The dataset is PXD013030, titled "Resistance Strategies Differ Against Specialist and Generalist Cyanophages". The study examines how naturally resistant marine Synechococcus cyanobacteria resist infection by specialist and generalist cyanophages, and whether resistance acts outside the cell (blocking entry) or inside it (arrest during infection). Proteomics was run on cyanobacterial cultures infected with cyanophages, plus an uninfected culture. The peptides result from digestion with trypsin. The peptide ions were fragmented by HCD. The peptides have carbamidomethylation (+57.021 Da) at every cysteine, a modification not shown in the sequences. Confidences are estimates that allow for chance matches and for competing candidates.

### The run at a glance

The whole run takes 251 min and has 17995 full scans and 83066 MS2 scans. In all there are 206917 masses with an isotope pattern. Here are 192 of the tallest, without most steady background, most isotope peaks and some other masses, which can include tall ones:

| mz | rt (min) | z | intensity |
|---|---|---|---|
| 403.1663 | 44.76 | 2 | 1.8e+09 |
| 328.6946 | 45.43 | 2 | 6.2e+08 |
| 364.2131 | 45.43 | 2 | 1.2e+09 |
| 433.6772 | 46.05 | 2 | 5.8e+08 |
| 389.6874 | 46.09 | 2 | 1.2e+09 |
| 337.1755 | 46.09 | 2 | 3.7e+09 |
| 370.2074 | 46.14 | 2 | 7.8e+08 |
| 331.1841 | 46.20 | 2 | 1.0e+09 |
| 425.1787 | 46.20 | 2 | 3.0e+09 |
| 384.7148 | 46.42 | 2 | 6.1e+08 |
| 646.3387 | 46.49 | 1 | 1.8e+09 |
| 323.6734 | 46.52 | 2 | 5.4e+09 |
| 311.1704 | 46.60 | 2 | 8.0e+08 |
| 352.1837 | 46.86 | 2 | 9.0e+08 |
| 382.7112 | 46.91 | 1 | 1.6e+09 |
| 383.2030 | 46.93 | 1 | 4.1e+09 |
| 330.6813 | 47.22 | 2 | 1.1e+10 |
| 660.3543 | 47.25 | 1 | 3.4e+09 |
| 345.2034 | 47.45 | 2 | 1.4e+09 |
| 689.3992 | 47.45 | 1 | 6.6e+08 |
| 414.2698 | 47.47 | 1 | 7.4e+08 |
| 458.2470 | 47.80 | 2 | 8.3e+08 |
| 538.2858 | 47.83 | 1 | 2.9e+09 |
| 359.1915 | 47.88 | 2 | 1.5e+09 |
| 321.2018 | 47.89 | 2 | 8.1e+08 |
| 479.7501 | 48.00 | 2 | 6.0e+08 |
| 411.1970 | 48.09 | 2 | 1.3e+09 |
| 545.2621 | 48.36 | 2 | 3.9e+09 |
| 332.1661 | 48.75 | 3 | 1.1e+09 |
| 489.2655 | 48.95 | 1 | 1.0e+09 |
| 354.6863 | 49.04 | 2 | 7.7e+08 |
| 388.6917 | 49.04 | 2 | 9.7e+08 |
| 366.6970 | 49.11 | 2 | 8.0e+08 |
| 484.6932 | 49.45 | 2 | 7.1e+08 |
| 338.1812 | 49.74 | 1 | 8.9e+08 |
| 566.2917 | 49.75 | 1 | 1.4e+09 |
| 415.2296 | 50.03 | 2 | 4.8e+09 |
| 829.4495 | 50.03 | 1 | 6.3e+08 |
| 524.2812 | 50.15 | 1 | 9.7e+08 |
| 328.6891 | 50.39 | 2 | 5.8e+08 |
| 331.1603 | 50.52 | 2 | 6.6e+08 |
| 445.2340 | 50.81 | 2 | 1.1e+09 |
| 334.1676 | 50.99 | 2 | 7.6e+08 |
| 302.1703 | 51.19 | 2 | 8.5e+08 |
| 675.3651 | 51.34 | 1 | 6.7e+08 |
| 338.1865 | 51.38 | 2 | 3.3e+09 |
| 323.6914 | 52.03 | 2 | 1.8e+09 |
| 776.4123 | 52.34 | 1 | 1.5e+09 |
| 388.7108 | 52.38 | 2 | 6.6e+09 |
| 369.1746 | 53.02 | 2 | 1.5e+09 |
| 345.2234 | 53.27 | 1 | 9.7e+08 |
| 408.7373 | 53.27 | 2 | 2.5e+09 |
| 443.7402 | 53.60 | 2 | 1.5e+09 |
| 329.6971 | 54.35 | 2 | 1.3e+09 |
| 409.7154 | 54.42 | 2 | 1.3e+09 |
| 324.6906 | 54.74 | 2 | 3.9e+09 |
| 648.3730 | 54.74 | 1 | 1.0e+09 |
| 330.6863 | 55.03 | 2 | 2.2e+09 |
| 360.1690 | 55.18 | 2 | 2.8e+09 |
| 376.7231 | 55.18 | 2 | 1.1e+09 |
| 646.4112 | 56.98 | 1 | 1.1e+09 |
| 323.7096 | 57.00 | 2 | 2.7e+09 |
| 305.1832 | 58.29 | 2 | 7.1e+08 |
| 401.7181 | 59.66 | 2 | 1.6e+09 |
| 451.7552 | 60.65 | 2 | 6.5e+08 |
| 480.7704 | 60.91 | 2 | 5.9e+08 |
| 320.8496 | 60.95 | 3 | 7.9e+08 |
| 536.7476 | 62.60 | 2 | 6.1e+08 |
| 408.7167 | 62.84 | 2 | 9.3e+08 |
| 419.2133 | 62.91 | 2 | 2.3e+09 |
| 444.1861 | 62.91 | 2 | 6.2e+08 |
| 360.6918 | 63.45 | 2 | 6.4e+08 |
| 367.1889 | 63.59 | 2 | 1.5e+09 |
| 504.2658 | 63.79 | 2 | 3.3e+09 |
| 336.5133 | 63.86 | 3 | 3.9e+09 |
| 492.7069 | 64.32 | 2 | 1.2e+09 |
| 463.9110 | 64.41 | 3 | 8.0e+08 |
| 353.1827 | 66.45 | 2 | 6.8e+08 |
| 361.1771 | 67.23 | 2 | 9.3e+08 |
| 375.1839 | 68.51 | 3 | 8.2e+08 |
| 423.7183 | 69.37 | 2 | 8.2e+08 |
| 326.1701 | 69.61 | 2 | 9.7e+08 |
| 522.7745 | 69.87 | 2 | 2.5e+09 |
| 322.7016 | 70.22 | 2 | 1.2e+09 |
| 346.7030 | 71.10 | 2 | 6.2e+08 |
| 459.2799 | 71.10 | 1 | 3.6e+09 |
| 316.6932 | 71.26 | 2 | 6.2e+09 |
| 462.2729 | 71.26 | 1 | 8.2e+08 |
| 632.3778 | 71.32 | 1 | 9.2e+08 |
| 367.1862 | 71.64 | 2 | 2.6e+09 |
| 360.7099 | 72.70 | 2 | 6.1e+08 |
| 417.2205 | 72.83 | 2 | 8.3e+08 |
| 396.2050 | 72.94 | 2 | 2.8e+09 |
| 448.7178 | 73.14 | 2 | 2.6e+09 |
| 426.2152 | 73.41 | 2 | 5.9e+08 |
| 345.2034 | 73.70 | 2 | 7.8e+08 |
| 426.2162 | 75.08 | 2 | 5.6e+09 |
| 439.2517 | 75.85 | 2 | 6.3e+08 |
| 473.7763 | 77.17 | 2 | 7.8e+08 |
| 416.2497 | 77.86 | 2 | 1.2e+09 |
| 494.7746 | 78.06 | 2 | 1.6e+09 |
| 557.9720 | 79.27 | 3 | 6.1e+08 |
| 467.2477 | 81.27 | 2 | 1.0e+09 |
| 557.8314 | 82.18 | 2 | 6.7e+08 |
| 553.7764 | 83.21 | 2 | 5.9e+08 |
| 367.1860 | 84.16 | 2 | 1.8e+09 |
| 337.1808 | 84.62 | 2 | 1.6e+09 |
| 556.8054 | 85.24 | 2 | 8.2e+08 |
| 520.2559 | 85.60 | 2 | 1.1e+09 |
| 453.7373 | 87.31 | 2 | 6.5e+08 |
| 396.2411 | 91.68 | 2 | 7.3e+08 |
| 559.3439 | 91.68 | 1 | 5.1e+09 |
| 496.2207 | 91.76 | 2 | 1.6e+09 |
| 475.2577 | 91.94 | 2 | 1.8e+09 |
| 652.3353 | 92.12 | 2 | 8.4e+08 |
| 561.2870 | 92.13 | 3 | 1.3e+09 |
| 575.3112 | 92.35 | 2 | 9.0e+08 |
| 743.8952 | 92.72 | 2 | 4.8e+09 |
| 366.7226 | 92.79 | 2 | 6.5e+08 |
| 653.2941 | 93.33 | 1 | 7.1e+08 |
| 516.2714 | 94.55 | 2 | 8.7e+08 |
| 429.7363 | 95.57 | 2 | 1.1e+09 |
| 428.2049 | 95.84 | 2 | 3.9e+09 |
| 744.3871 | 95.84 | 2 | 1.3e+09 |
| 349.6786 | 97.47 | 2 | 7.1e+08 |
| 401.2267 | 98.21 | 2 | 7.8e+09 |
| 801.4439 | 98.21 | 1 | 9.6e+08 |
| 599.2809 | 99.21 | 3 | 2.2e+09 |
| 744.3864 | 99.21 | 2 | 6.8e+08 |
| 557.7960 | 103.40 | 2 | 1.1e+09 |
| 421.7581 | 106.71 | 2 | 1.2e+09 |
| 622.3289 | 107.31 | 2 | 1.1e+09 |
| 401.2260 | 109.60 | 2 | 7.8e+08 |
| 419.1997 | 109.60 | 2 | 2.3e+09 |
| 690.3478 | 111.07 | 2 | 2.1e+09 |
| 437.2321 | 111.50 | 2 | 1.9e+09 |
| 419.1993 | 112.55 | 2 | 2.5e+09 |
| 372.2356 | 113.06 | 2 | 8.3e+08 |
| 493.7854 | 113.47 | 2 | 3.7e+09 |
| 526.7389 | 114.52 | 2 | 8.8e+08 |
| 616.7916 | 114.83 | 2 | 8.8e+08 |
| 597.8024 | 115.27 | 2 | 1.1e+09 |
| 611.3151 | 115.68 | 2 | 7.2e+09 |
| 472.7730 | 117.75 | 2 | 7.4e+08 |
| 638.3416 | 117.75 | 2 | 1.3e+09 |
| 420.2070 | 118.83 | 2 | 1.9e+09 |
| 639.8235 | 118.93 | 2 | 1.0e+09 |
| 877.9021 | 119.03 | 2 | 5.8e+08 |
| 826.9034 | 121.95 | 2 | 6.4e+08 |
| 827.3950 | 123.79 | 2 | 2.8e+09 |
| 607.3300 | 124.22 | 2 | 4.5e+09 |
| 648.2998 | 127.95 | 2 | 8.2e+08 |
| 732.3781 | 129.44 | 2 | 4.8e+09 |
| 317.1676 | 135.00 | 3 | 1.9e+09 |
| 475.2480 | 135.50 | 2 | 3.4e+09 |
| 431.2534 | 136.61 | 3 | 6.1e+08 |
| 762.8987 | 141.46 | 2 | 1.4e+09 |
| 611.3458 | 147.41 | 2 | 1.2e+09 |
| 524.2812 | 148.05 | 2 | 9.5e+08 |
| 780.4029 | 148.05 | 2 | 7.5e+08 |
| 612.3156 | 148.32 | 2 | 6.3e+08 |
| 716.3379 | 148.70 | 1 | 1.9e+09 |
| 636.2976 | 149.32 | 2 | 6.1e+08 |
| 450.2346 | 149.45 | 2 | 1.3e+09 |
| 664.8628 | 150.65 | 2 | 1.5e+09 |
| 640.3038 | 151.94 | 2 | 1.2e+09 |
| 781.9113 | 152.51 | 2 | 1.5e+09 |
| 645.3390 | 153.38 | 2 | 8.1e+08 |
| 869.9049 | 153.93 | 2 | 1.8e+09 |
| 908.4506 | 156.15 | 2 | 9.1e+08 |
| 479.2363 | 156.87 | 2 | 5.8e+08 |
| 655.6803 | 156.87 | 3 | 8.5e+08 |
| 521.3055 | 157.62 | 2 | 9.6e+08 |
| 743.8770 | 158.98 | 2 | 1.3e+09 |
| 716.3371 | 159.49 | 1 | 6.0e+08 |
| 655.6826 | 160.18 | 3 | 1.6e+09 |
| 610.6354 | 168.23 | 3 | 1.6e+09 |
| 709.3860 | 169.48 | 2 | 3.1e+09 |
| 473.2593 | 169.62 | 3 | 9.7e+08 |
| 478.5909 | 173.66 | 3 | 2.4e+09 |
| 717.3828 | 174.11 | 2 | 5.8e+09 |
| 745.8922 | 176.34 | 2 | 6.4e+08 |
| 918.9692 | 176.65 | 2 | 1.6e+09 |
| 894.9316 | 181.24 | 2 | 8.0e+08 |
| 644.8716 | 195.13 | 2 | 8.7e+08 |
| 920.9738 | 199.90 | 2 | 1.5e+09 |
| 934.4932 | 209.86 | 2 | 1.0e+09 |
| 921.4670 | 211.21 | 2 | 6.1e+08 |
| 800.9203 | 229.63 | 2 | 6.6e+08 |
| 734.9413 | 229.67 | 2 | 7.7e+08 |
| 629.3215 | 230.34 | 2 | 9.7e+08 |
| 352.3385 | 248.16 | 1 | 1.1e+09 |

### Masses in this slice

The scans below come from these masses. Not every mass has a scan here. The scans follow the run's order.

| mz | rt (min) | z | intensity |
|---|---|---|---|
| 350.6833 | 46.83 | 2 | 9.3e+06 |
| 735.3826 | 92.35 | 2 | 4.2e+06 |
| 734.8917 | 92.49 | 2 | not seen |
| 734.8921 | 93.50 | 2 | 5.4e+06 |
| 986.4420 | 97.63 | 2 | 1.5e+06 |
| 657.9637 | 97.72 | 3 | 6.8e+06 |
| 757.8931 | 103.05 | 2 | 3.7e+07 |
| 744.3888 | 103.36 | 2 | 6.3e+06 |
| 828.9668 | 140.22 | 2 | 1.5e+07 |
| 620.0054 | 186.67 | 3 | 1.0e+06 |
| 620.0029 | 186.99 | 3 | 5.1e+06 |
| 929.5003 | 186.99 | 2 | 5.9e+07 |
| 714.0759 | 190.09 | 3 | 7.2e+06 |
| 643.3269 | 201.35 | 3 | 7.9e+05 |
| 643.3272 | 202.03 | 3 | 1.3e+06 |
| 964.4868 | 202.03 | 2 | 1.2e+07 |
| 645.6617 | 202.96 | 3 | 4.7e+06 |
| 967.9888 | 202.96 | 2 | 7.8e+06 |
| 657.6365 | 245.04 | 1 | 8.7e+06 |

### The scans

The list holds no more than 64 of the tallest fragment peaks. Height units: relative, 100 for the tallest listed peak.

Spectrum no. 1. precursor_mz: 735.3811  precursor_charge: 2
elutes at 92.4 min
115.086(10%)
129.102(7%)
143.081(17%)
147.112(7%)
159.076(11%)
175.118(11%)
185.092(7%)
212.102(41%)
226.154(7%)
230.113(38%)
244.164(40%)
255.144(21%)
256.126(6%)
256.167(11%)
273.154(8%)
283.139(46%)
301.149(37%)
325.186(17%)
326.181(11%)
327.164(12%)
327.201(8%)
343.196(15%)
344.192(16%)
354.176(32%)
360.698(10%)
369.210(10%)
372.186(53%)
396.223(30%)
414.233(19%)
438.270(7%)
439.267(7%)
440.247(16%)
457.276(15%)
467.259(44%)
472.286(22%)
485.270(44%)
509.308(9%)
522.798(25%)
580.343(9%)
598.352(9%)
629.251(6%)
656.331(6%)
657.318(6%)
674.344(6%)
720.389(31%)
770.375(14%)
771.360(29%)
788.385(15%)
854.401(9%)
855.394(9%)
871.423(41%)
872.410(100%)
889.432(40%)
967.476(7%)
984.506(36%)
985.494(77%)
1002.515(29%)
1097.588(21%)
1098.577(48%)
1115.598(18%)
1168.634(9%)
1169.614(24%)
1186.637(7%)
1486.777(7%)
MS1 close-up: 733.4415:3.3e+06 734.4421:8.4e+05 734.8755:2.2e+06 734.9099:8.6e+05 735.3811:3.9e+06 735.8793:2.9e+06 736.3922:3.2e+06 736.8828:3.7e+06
Peaks accounted for: no ion series assigned
Leading candidate: no peptide assigned

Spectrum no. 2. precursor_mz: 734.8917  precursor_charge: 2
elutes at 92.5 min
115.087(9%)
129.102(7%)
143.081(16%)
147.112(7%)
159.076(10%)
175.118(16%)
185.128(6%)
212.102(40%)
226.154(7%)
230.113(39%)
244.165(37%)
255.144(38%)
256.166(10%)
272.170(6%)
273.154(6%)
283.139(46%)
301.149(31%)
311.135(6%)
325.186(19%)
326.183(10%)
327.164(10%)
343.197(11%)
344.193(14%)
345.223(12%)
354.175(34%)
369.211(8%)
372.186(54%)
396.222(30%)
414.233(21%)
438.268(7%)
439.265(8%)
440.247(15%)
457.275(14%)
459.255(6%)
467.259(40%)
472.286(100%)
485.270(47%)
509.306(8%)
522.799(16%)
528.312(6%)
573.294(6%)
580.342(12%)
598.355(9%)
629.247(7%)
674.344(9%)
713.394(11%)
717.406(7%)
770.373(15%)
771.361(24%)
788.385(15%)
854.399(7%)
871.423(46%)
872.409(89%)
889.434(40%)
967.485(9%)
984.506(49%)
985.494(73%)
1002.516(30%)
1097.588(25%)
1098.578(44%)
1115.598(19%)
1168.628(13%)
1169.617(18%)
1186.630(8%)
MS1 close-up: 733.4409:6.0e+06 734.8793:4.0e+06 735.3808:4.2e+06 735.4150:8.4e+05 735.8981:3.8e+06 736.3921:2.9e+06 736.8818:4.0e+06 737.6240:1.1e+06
Peaks accounted for: 147.112 is y(1) +K; 244.165 is y(2) +P; 459.255 is y(4) +SQ; 573.294 is y(5) +N; 674.344 is y(6) +T; 788.385 is y(7) +N; 871.423 is y(8) +T[Dehydrated]; 984.506 is y(9) +I; 1097.588 is y(10) +L; 1168.628 is y(11) +A; 143.081 is b(2) +AA; 230.113 is b(3) +S; 301.149 is b(4) +A; 372.186 is b(5) +A; 485.270 is b(6) +L; 598.355 is b(7) +I; 129.102 is y(1)-H2O; 226.154 is y(2)-H2O; 770.373 is y(7)-H2O; 771.361 is y(7)-NH3; 854.399 is y(8)-NH3; 967.485 is y(9)-NH3; 212.102 is b(3)-H2O; 283.139 is b(4)-H2O; 354.175 is b(5)-H2O; 467.259 is b(6)-H2O; 580.342 is b(7)-H2O; 115.087 is a(2); 273.154 is a(4); 344.193 is a(5); 457.275 is a(6); 159.076 is int(AS); 185.128 is int(AL); 256.166 is int(AAL); 343.197 is int(SAAL)
Leading candidate: AASAALIT[Dehydrated]NTNSQPK (85%) or none of these (15%)

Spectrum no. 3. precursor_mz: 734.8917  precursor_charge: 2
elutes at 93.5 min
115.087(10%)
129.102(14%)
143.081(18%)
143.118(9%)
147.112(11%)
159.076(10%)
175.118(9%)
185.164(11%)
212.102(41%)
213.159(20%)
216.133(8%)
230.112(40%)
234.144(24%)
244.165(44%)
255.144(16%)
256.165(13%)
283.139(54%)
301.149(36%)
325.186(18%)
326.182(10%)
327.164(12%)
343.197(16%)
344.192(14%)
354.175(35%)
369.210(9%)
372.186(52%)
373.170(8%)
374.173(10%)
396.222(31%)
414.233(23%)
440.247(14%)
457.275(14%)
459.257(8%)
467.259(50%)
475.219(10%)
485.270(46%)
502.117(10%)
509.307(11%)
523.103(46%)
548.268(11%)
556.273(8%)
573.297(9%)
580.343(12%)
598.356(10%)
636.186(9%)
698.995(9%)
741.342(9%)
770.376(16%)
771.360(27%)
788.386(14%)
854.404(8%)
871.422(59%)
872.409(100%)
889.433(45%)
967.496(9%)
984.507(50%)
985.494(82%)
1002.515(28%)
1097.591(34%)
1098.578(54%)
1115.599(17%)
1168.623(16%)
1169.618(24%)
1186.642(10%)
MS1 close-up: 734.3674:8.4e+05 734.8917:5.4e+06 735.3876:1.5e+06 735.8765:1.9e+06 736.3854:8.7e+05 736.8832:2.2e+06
The same precursor as scan 2. Shared peaks include scan 2's y(2), y(4), y(5), y(7), y(8), y(9), y(10) and y(11).
Peaks accounted for: 147.112 is y(1) +K; 244.165 is y(2) +P; 459.257 is y(4) +SQ; 573.297 is y(5) +N; 788.386 is y(7) +NT; 871.422 is y(8) +T[Dehydrated]; 984.507 is y(9) +I; 1097.591 is y(10) +L; 1168.623 is y(11) +A; 143.081 is b(2) +AA; 230.112 is b(3) +S; 301.149 is b(4) +A; 372.186 is b(5) +A; 485.270 is b(6) +L; 598.356 is b(7) +I; 129.102 is y(1)-H2O; 556.273 is y(5)-NH3; 770.376 is y(7)-H2O; 771.360 is y(7)-NH3; 854.404 is y(8)-NH3; 212.102 is b(3)-H2O; 283.139 is b(4)-H2O; 354.175 is b(5)-H2O; 467.259 is b(6)-H2O; 580.343 is b(7)-H2O; 115.087 is a(2); 344.192 is a(5); 457.275 is a(6); 159.076 is int(AS); 256.165 is int(AAL); 343.197 is int(SAAL)
Leading candidate: AASAALIT[Dehydrated]NTNSQPK (80%) or none of these (20%)

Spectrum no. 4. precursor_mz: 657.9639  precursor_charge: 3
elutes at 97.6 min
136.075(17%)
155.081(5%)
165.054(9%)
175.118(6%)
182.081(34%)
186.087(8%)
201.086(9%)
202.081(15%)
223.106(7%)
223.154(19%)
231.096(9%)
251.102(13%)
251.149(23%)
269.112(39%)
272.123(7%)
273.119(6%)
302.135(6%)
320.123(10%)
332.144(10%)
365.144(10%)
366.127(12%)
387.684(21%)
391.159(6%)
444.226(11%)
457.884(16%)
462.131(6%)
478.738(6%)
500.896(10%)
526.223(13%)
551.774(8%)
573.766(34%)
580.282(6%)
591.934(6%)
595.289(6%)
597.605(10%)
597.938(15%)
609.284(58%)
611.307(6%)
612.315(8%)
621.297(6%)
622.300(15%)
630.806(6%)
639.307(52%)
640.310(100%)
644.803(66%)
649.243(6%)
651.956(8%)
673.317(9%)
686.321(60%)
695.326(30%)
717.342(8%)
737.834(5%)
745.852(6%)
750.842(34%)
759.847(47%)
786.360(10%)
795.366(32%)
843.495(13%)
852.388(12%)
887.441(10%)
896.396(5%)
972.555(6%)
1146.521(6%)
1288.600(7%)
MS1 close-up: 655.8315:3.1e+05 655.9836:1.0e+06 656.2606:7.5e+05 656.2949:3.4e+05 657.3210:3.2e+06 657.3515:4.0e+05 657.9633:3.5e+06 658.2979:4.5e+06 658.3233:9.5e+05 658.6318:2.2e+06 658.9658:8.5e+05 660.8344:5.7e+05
Peaks accounted for: 182.081 is y(1) +Y; 269.112 is y(2) +S; 251.149 is b(2) +HI; 580.282 is b(5) +QSN; 717.342 is b(6) +H; 387.684 is b(7)^2+ +G; 887.441 is b(8) +L; 444.226 is b(8)^2+; 1146.521 is b(11) +SGD; 573.766 is b(11)^2+; 609.284 is b(12)^2+ +A; 1288.600 is b(13) +A; 644.803 is b(13)^2+; 695.326 is b(14)^2+ +T; 759.847 is b(15)^2+ +E; 795.366 is b(16)^2+ +A; 852.388 is b(17)^2+ +N; 251.102 is y(2)-H2O; 365.144 is y(3)-H2O; 366.127 is y(3)-NH3; 478.738 is b(9)-H2O^2+; 686.321 is b(14)-H2O^2+; 750.842 is b(15)-H2O^2+; 786.360 is b(16)-H2O^2+; 223.154 is a(2); 651.956 is parent-H2O^3+; 186.087 is int(AN); 201.086 is int(EA); 202.081 is int(SN); 231.096 is int(TE); 273.119 is int(ANS); 302.135 is int(ATE); 136.075 is immonium Y
Leading candidate: HIQSNHGLSGDAATEANSY (99%)

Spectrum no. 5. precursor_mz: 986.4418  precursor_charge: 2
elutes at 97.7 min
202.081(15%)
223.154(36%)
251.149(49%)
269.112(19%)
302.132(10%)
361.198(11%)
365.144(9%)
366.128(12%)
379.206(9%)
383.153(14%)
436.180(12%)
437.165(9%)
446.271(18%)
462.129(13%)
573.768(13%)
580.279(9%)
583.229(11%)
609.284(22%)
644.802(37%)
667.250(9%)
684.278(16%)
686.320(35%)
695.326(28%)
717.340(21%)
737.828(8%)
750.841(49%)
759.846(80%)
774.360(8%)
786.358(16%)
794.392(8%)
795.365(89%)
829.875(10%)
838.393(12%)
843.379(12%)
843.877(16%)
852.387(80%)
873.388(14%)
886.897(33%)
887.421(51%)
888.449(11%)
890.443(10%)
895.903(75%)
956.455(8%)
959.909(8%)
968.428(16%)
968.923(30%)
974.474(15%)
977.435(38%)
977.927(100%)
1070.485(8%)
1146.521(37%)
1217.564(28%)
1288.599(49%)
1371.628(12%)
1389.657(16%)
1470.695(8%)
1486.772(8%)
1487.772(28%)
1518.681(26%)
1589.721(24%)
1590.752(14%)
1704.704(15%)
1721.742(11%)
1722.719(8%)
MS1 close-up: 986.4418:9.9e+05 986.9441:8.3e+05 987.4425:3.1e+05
The same neutral mass as scan 4, at another charge and at about the same time. The peaks in common include that scan's b(12)^2+, b(13), b(13)^2+, b(14)^2+, b(15)^2+, b(16)^2+, b(17)^2+ and y(2).
Peaks accounted for: 269.112 is y(2) +SY; 383.153 is y(3) +N; 583.229 is y(5) +EA; 684.278 is y(6) +T; 1721.742 is y(17); 251.149 is b(2) +HI; 379.206 is b(3) +Q; 580.279 is b(5) +SN; 717.340 is b(6) +H; 774.360 is b(7) +G; 974.474 is b(9) +LS; 1146.521 is b(11) +GD; 573.768 is b(11)^2+; 1217.564 is b(12) +A; 609.284 is b(12)^2+; 1288.599 is b(13) +A; 644.802 is b(13)^2+; 695.326 is b(14)^2+ +T; 1518.681 is b(15) +E; 759.846 is b(15)^2+; 1589.721 is b(16) +A; 795.365 is b(16)^2+; 852.387 is b(17)^2+ +N; 895.903 is b(18)^2+ +S; 365.144 is y(3)-H2O; 366.128 is y(3)-NH3; 436.180 is y(4)-H2O; 437.165 is y(4)-NH3; 667.250 is y(6)-NH3; 1704.704 is y(17)-NH3; 361.198 is b(3)-H2O; 1371.628 is b(14)-H2O; 686.320 is b(14)-H2O^2+; 750.841 is b(15)-H2O^2+; 786.358 is b(16)-H2O^2+; 843.379 is b(17)-H2O^2+; 843.877 is b(17)-NH3^2+; 886.897 is b(18)-H2O^2+; 223.154 is a(2); 977.435 is parent-H2O^2+; 977.927 is parent-NH3^2+; 202.081 is int(SN); 302.132 is int(ATE)
Leading candidate: HIQSNHGLSGDAATEANSY (99%)

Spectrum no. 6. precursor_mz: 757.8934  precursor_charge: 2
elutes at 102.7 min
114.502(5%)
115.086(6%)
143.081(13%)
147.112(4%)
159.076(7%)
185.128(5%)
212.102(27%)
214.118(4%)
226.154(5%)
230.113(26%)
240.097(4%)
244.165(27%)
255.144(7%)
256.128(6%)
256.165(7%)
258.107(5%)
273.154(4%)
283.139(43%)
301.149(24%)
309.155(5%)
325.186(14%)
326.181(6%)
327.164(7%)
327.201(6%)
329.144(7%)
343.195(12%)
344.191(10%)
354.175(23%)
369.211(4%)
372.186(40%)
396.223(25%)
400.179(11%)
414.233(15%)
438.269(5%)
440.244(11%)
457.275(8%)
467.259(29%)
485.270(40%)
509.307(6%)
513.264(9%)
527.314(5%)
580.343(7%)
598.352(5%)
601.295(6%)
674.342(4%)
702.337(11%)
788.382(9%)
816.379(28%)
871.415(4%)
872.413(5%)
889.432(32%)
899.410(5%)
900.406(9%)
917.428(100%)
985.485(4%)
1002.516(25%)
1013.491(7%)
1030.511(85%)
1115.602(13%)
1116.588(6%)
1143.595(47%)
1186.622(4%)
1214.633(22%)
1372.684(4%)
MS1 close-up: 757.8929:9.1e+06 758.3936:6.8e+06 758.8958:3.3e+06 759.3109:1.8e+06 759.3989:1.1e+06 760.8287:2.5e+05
Against scan 2, this peptide measures about 46.00 Da heavier. Shared peaks include that scan's b(2), b(3), b(4), b(5), b(6), b(7), y(1) and y(2). Shifted by that mass: scan 2's y(8) to 917.428, y(9) to 1030.511, y(10) to 1143.595, y(11) to 1214.633.
Peaks accounted for: 147.112 is y(1) +K; 244.165 is y(2) +P; 601.295 is y(5) +NS[Formyl]Q; 702.337 is y(6) +T; 816.379 is y(7) +N; 917.428 is y(8) +T; 1030.511 is y(9) +I; 1143.595 is y(10) +L; 1214.633 is y(11) +A; 143.081 is b(2) +AA; 230.113 is b(3) +S; 301.149 is b(4) +A; 372.186 is b(5) +A; 485.270 is b(6) +L; 598.352 is b(7) +I; 226.154 is y(2)-H2O; 400.179 is y(7)-NH3^2+; 899.410 is y(8)-H2O; 900.406 is y(8)-NH3; 1013.491 is y(9)-NH3; 212.102 is b(3)-H2O; 283.139 is b(4)-H2O; 354.175 is b(5)-H2O; 467.259 is b(6)-H2O; 580.343 is b(7)-H2O; 115.086 is a(2); 273.154 is a(4); 344.191 is a(5); 457.275 is a(6); 159.076 is int(AS); 185.128 is int(AL); 256.165 is int(AAL); 343.195 is int(SAAL)
Leading candidate: AASAALITNTNS[Formyl]QPK (80%) or none of these (20%)

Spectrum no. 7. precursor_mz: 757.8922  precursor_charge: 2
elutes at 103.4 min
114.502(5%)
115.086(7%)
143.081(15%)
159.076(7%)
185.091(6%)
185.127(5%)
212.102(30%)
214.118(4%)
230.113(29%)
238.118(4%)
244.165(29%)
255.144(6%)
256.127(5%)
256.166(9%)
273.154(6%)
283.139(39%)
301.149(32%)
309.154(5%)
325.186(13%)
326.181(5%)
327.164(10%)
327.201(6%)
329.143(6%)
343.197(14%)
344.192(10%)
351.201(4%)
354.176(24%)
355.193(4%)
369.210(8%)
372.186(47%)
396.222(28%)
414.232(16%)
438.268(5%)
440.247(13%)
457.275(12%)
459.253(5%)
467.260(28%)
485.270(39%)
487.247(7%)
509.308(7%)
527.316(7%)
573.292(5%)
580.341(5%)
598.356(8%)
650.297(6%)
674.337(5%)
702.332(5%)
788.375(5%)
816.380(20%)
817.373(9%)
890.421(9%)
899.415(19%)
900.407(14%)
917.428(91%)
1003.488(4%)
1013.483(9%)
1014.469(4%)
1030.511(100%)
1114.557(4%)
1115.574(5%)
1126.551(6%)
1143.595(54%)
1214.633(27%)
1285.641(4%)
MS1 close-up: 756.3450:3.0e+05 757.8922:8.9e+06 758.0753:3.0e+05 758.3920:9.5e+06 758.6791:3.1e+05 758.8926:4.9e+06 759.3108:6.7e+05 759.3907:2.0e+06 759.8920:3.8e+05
Compared with scan 2, the neutral mass is about 46.00 Da heavier. The peaks in common include that scan's b(3), b(4), b(5), b(6), b(7), y(2), y(4) and y(5). Shifted by that mass: that scan's y(8) to 917.428, y(9) to 1030.511, y(10) to 1143.595, y(11) to 1214.633.
Peaks accounted for: 244.165 is y(2) +PK; 459.253 is y(4) +SQ; 573.292 is y(5) +N; 702.332 is y(6) +T[Formyl]; 816.380 is y(7) +N; 917.428 is y(8) +T; 1030.511 is y(9) +I; 1143.595 is y(10) +L; 1214.633 is y(11) +A; 143.081 is b(2) +AA; 230.113 is b(3) +S; 301.149 is b(4) +A; 372.186 is b(5) +A; 485.270 is b(6) +L; 598.356 is b(7) +I; 355.193 is y(3)-NH3; 899.415 is y(8)-H2O; 900.407 is y(8)-NH3; 1013.483 is y(9)-NH3; 212.102 is b(3)-H2O; 283.139 is b(4)-H2O; 354.176 is b(5)-H2O; 467.260 is b(6)-H2O; 580.341 is b(7)-H2O; 115.086 is a(2); 273.154 is a(4); 344.192 is a(5); 457.275 is a(6); 159.076 is int(AS); 185.127 is int(AL); 256.166 is int(AAL); 343.197 is int(SAAL)
Leading candidate: AASAALITNT[Formyl]NSQPK (70%) or AASAALITNTNS[Formyl]QPK (15%) or AASAALIT[Formyl]NTNSQPK (5%)
Localization is not certain.

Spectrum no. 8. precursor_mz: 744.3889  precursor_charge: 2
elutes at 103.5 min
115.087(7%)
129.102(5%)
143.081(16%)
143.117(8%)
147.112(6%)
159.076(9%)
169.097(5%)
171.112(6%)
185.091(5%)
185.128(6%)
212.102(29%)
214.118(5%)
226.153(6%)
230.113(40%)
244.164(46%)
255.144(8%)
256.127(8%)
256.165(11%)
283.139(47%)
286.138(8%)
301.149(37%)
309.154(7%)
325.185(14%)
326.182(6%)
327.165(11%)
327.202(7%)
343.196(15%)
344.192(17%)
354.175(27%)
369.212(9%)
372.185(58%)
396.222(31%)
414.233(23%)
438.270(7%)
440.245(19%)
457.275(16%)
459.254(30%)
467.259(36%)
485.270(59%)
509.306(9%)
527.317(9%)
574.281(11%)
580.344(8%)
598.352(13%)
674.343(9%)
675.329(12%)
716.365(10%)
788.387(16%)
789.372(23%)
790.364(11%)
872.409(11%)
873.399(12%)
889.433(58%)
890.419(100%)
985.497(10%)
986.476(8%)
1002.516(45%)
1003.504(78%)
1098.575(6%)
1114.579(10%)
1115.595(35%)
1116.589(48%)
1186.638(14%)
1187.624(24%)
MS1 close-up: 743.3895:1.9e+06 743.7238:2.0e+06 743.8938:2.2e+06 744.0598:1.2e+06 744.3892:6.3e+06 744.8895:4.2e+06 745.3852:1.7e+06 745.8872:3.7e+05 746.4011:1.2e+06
Compared with scan 2, the neutral mass is about 18.99 Da heavier. Recurring here: scan 2's b(3), b(4), b(5), b(6), b(7), y(1), y(2) and y(4). Shifted by that mass: that scan's y(8) to 890.419, y(9) to 1003.504, y(10) to 1116.589, y(11) to 1187.624.
Peaks accounted for: 147.112 is y(1) +K; 244.164 is y(2) +P; 459.254 is y(4) +SQ; 574.281 is y(5) +N[Deamidated]; 675.329 is y(6) +T; 789.372 is y(7) +N; 890.419 is y(8) +T; 1003.504 is y(9) +I; 1116.589 is y(10) +L; 1187.624 is y(11) +A; 143.081 is b(2) +AA; 230.113 is b(3) +S; 301.149 is b(4) +A; 372.185 is b(5) +A; 485.270 is b(6) +L; 598.352 is b(7) +I; 129.102 is y(1)-H2O; 226.153 is y(2)-H2O; 872.409 is y(8)-H2O; 873.399 is y(8)-NH3; 985.497 is y(9)-H2O; 986.476 is y(9)-NH3; 1098.575 is y(10)-H2O; 212.102 is b(3)-H2O; 283.139 is b(4)-H2O; 354.175 is b(5)-H2O; 467.259 is b(6)-H2O; 580.344 is b(7)-H2O; 115.087 is a(2); 344.192 is a(5); 457.275 is a(6); 159.076 is int(AS); 185.128 is int(AL); 256.165 is int(AAL); 343.196 is int(SAAL)
Leading candidate: AASAALITNTN[Deamidated]SQPK (95%)

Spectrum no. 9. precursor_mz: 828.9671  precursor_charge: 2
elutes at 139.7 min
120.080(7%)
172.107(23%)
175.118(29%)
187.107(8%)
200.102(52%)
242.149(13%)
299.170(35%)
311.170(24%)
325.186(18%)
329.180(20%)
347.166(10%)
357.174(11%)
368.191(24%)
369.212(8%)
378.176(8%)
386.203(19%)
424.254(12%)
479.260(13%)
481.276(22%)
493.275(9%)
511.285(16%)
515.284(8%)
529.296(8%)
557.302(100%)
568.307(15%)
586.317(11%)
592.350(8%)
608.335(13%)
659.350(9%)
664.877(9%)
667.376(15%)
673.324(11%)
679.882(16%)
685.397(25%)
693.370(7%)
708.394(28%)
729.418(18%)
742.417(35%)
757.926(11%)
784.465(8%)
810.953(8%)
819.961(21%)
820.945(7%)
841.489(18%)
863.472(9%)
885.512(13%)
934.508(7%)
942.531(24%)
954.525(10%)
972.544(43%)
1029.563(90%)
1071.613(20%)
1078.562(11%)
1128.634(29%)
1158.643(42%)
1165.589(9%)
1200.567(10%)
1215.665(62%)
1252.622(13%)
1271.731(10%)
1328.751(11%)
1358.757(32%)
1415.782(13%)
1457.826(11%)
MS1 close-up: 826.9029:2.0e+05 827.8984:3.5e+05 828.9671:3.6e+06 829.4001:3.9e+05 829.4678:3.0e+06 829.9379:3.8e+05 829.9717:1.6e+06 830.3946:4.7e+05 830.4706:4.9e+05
Peaks accounted for: no ion series assigned
Leading candidate: unknown

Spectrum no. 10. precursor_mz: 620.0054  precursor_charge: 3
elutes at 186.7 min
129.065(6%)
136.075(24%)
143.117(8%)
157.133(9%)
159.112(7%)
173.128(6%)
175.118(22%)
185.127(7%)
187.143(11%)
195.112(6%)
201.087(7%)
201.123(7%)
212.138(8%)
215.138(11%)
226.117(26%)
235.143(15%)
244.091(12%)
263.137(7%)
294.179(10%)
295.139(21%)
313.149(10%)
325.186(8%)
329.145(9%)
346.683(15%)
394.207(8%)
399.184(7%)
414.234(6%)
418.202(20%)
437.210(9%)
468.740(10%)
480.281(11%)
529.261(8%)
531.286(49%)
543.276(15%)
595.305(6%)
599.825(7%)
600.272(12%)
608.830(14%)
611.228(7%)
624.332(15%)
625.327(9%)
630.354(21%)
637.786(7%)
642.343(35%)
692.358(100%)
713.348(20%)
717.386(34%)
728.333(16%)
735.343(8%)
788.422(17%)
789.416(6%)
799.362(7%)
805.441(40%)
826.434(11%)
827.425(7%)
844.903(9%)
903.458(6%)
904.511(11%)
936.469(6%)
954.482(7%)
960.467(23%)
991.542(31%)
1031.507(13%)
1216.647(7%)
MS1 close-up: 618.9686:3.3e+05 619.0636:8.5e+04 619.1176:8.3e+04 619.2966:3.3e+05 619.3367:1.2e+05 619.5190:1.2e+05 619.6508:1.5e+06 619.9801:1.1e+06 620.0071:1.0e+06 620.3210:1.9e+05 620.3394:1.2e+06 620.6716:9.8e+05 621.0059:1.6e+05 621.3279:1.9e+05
Peaks accounted for: 294.179 is y(2) +FK; 480.281 is y(4) +SV; 595.305 is y(5) +D; 692.358 is y(6) +P; 346.683 is y(6)^2+; 805.441 is y(7) +L; 904.511 is y(8) +V; 991.542 is y(9) +S; 1216.647 is y(11) +PQ; 608.830 is y(11)^2+; 215.138 is b(2) +LT; 414.234 is b(4) +QA; 543.276 is b(5) +E; 642.343 is b(6) +V; 954.482 is b(9) +PQS; 788.422 is y(7)-NH3; 599.825 is y(11)-H2O^2+; 325.186 is b(3)-H2O; 624.332 is b(6)-H2O; 936.469 is b(9)-H2O; 187.143 is a(2); 201.087 is int(AE); 226.117 is int(PQ); 295.139 is int(PQS-H2O); 313.149 is int(PQS); 329.145 is int(QAE); 399.184 is int(PDSV)
Leading candidate: LTQAEVPQSVLPDSVFK (99%)

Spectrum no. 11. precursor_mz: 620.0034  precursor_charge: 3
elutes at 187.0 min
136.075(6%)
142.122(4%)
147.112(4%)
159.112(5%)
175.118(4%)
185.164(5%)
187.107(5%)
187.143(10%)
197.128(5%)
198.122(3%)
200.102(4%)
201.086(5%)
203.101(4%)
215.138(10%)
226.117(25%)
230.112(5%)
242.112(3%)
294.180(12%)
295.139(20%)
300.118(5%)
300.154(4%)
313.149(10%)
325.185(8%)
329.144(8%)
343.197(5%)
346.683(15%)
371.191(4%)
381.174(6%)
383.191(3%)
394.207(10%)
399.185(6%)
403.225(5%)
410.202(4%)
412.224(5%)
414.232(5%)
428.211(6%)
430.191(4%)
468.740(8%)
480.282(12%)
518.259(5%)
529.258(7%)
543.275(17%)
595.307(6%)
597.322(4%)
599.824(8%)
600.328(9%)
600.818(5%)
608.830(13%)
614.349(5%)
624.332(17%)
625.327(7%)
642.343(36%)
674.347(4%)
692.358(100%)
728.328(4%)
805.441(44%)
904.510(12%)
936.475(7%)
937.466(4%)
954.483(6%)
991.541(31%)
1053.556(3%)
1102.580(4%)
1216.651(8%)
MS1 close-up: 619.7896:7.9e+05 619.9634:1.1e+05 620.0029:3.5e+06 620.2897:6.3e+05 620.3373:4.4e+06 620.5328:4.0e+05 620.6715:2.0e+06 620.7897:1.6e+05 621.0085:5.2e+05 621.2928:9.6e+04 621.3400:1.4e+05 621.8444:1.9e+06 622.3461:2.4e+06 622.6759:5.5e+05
The same precursor as scan 10 and at about the same time. The peaks in common include scan 10's y(5), y(6), y(6)^2+, y(7), y(8), y(9), y(11) and y(11)^2+.
Peaks accounted for: 147.112 is y(1) +K; 294.180 is y(2) +F; 197.128 is y(3)^2+ +V; 480.282 is y(4) +S; 595.307 is y(5) +D; 692.358 is y(6) +P; 346.683 is y(6)^2+; 805.441 is y(7) +L; 403.225 is y(7)^2+; 904.510 is y(8) +V; 991.541 is y(9) +S; 1216.651 is y(11) +PQ; 608.830 is y(11)^2+; 215.138 is b(2) +LT; 343.197 is b(3) +Q; 414.232 is b(4) +A; 543.275 is b(5) +E; 642.343 is b(6) +V; 954.483 is b(9) +PQS; 1053.556 is b(10) +V; 674.347 is y(6)-H2O; 1102.580 is y(10)-NH3; 599.824 is y(11)-H2O^2+; 325.185 is b(3)-H2O; 624.332 is b(6)-H2O; 936.475 is b(9)-H2O; 937.466 is b(9)-NH3; 187.143 is a(2); 614.349 is a(6); 159.112 is int(SV-CO); 187.107 is int(SV); 198.122 is int(PQ-CO); 200.102 is int(QA); 201.086 is int(AE); 226.117 is int(PQ); 230.112 is int(TQ); 295.139 is int(PQS-H2O); 300.118 is int(PDS); 300.154 is int(AEV); 313.149 is int(PQS); 329.144 is int(QAE); 399.185 is int(PDSV); 428.211 is int(QAEV); 430.191 is int(TQAE); 600.328 is y(11)-H2O^2+ M+1
Leading candidate: LTQAEVPQSVLPDSVFK (99%)

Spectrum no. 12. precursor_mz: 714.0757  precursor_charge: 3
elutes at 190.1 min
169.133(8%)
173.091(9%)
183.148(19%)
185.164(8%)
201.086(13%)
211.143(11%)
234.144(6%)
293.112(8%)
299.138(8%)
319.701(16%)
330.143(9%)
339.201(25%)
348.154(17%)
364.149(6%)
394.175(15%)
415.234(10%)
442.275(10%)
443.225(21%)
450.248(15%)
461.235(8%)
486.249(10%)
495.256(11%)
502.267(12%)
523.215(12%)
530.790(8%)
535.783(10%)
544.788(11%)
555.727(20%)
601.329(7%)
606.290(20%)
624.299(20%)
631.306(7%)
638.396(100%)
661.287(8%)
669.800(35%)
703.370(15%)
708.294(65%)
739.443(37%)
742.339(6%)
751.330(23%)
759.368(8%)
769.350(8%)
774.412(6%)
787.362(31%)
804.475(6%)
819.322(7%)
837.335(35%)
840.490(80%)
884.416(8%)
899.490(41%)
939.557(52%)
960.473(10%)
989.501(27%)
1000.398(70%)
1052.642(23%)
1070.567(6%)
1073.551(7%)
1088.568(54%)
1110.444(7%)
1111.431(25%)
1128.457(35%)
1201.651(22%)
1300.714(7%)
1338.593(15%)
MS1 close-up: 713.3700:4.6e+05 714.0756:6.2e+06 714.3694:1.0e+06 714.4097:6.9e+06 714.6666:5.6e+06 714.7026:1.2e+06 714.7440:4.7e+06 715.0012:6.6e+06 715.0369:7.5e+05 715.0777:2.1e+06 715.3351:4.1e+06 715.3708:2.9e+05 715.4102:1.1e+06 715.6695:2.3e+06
Peaks accounted for: 442.275 is y(4); 638.396 is y(6) +PV; 319.701 is y(6)^2+; 739.443 is y(7) +T; 840.490 is y(8) +T; 939.557 is y(9) +V; 1052.642 is y(10) +I; 774.412 is b(8); 1088.568 is b(12); 544.788 is b(12)^2+; 1201.651 is b(13) +I; 601.329 is b(13)^2+; 1300.714 is b(14) +V; 1070.567 is b(12)-H2O; 535.783 is b(12)-H2O^2+
Leading candidate: KPGSGFSLGSGLIVTTPVGPLR (90%)

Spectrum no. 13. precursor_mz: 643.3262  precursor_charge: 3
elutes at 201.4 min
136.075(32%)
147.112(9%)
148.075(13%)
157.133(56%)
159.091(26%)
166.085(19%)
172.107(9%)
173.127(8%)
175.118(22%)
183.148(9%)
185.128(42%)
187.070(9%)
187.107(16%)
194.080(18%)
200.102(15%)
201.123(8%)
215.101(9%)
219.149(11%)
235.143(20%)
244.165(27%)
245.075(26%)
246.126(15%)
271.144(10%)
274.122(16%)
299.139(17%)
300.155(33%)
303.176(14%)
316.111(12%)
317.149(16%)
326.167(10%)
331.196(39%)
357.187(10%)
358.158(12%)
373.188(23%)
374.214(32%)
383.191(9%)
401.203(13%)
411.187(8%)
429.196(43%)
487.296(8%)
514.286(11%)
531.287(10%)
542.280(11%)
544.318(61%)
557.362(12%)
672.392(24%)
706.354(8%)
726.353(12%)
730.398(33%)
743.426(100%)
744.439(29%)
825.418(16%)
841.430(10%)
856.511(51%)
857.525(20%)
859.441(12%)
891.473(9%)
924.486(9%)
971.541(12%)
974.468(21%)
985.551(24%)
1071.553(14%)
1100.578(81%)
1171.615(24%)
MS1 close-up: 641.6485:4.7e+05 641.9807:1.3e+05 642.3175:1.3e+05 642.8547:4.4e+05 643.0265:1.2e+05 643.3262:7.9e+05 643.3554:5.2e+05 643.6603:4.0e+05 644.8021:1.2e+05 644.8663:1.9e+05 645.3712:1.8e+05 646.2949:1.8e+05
Peaks accounted for: 175.118 is y(1) +R; 303.176 is y(3) +GA; 374.214 is y(4) +A; 487.296 is y(5) +I; 544.318 is y(6) +G; 730.398 is y(7) +W; 859.441 is y(8) +E; 974.468 is y(9) +D; 274.122 is b(2) +CL; 373.188 is b(3) +V; 841.430 is b(9); 357.187 is y(4)-NH3; 726.353 is b(8)-H2O; 246.126 is a(2); 200.102 is int(AGA); 358.158 is int(LDE); 383.191 is int(GPLD); 159.091 is immonium W
Leading candidate: CLVVGGTGPLDEWGIAGAR (99%)

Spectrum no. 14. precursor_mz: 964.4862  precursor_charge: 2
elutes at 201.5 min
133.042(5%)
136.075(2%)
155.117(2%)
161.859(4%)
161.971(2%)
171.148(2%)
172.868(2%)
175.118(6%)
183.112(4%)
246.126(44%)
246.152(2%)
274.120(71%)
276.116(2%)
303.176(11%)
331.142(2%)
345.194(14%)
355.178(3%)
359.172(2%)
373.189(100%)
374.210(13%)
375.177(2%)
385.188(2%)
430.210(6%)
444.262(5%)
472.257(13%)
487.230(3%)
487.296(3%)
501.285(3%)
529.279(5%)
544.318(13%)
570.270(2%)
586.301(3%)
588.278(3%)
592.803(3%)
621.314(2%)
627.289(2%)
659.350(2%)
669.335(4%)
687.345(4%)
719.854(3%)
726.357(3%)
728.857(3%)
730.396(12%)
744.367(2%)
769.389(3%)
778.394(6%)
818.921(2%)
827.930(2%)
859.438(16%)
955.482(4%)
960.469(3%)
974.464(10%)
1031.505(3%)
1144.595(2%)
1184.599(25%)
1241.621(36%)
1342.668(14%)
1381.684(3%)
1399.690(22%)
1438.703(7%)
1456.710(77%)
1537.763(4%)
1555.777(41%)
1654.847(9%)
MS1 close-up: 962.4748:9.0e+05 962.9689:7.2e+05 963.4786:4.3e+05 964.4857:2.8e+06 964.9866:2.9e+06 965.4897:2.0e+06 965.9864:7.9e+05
Same neutral mass as scan 13, in a different charge state and at about the same time. The peaks in common include that scan's y(1), y(3), y(4), y(5), y(6), y(7), y(8) and y(9).
Peaks accounted for: 175.118 is y(1) +R; 246.152 is y(2) +A; 303.176 is y(3) +G; 374.210 is y(4) +A; 487.296 is y(5) +I; 544.318 is y(6) +G; 730.396 is y(7) +W; 859.438 is y(8) +E; 974.464 is y(9) +D; 1184.599 is y(11) +PL; 592.803 is y(11)^2+; 1241.621 is y(12) +G; 621.314 is y(12)^2+; 1342.668 is y(13) +T; 1399.690 is y(14) +G; 1456.710 is y(15) +G; 728.857 is y(15)^2+; 1555.777 is y(16) +V; 778.394 is y(16)^2+; 1654.847 is y(17) +V; 827.930 is y(17)^2+; 274.120 is b(2) +CL; 373.189 is b(3) +V; 472.257 is b(4) +V; 529.279 is b(5) +G; 586.301 is b(6) +G; 687.345 is b(7) +T; 744.367 is b(8) +G; 1381.684 is y(14)-H2O; 1438.703 is y(15)-H2O; 719.854 is y(15)-H2O^2+; 1537.763 is y(16)-H2O; 769.389 is y(16)-H2O^2+; 818.921 is y(17)-H2O^2+; 355.178 is b(3)-H2O; 669.335 is b(7)-H2O; 726.357 is b(8)-H2O; 133.042 is a(1); 246.126 is a(2); 345.194 is a(3); 444.262 is a(4); 501.285 is a(5); 659.350 is a(7); 955.482 is parent-H2O^2+
Leading candidate: CLVVGGTGPLDEWGIAGAR (99%)

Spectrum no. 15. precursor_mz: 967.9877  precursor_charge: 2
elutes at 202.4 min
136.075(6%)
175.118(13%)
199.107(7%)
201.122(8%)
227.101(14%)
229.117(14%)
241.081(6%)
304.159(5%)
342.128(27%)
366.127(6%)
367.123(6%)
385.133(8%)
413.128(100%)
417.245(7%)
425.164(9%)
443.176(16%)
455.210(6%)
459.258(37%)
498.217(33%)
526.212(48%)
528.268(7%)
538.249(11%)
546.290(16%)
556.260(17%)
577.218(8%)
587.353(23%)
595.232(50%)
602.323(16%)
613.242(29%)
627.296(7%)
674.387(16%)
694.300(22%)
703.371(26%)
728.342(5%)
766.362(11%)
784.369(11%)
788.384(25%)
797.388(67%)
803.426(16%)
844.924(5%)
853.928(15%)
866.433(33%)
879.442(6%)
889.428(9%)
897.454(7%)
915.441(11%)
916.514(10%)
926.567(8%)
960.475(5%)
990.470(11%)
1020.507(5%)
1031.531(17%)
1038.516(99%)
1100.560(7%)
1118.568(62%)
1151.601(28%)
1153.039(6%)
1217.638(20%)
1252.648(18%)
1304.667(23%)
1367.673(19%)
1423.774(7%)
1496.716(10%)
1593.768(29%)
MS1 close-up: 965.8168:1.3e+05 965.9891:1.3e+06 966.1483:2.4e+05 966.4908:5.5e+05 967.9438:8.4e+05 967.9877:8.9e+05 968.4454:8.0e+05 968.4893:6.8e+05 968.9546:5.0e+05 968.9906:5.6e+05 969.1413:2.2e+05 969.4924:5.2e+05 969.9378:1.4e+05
Peaks accounted for: 175.118 is y(1) +R; 304.159 is y(2) +E; 417.245 is y(3) +L; 602.323 is y(5) +GQ; 703.371 is y(6) +T; 866.433 is y(7) +Y; 1038.516 is y(9) +AT; 1151.601 is y(10) +I; 1252.648 is y(11) +T; 1367.673 is y(12) +D; 1496.716 is y(13) +E; 1593.768 is y(14) +P; 797.388 is y(14)^2+; 853.928 is y(15)^2+ +L; 229.117 is b(2) +LD; 784.369 is b(7); 897.454 is b(8) +I; 1020.507 is y(9)-H2O; 788.384 is y(14)-H2O^2+; 844.924 is y(15)-H2O^2+; 766.362 is b(7)-H2O; 879.442 is b(8)-H2O; 201.122 is a(2); 199.107 is int(PE-CO); 227.101 is int(PE); 342.128 is int(PED); 443.176 is int(PEDT); 455.210 is int(DLPE); 556.260 is int(PEDTI); 627.296 is int(PEDTIA); 136.075 is immonium Y
Leading candidate: LDLPEDTIATYTGQLER (99%)

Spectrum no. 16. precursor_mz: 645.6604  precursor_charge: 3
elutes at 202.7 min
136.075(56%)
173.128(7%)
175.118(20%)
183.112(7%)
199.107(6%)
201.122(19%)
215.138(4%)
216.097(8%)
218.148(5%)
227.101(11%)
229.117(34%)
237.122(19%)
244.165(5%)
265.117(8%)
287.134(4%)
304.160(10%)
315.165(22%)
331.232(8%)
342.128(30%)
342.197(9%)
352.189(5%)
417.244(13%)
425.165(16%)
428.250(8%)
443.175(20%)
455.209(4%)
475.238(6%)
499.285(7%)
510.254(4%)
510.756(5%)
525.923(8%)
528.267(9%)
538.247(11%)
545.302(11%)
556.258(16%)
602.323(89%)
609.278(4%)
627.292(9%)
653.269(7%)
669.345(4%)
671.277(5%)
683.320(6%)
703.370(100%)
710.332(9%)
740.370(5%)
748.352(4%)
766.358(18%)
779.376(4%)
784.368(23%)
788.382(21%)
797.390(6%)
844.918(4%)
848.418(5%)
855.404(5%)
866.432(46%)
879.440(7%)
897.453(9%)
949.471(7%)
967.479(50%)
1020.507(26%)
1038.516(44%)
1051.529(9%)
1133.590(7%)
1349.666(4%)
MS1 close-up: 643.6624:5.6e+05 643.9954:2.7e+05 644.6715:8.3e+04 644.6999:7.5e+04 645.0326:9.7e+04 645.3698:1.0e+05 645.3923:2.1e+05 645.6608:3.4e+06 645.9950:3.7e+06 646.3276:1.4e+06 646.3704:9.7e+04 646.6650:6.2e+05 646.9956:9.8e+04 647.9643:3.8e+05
The same neutral mass as scan 15, at another charge and at about the same time. Recurring here: scan 15's y(1), y(2), y(3), y(5), y(6), y(7), y(9) and y(14)^2+.
Peaks accounted for: 175.118 is y(1) +R; 304.160 is y(2) +E; 417.244 is y(3) +L; 545.302 is y(4) +Q; 602.323 is y(5) +G; 703.370 is y(6) +T; 352.189 is y(6)^2+; 866.432 is y(7) +Y; 967.479 is y(8) +T; 1038.516 is y(9) +A; 797.390 is y(14)^2+; 229.117 is b(2) +LD; 342.197 is b(3) +L; 683.320 is b(6) +PED; 784.368 is b(7) +T; 897.453 is b(8) +I; 287.134 is y(2)-NH3; 848.418 is y(7)-H2O; 949.471 is y(8)-H2O; 475.238 is y(8)-H2O^2+; 1020.507 is y(9)-H2O; 510.756 is y(9)-H2O^2+; 1133.590 is y(10)-H2O; 1349.666 is y(12)-H2O; 788.382 is y(14)-H2O^2+; 844.918 is y(15)-H2O^2+; 766.358 is b(7)-H2O; 879.440 is b(8)-H2O; 1051.529 is b(10)-H2O; 201.122 is a(2); 199.107 is int(PE-CO); 215.138 is int(TI); 227.101 is int(PE); 237.122 is int(TY-CO); 265.117 is int(TY); 342.128 is int(PED); 443.175 is int(PEDT); 455.209 is int(DLPE); 556.258 is int(PEDTI); 627.292 is int(PEDTIA); 136.075 is immonium Y
Leading candidate: LDLPEDTIATYTGQLER (99%)

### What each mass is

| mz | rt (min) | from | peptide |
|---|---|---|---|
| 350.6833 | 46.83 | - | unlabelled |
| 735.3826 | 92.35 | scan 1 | unlabelled |
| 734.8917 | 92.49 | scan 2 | AASAALIT[Dehydrated]NTNSQPK |
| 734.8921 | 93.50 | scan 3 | AASAALIT[Dehydrated]NTNSQPK (uncertain) |
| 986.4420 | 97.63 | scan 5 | HIQSNHGLSGDAATEANSY |
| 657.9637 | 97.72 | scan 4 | HIQSNHGLSGDAATEANSY |
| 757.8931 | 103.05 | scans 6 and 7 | AASAALITNTNS[Formyl]QPK (uncertain) |
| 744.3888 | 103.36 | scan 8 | AASAALITNTN[Deamidated]SQPK |
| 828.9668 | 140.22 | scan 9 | unlabelled |
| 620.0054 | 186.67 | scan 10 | LTQAEVPQSVLPDSVFK |
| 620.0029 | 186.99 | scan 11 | LTQAEVPQSVLPDSVFK |
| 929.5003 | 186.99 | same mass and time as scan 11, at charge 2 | LTQAEVPQSVLPDSVFK |
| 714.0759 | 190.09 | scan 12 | KPGSGFSLGSGLIVTTPVGPLR |
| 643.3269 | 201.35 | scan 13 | CLVVGGTGPLDEWGIAGAR |
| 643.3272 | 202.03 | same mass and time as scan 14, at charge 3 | CLVVGGTGPLDEWGIAGAR |
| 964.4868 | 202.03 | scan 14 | CLVVGGTGPLDEWGIAGAR |
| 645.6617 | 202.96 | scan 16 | LDLPEDTIATYTGQLER |
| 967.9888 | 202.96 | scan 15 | LDLPEDTIATYTGQLER |
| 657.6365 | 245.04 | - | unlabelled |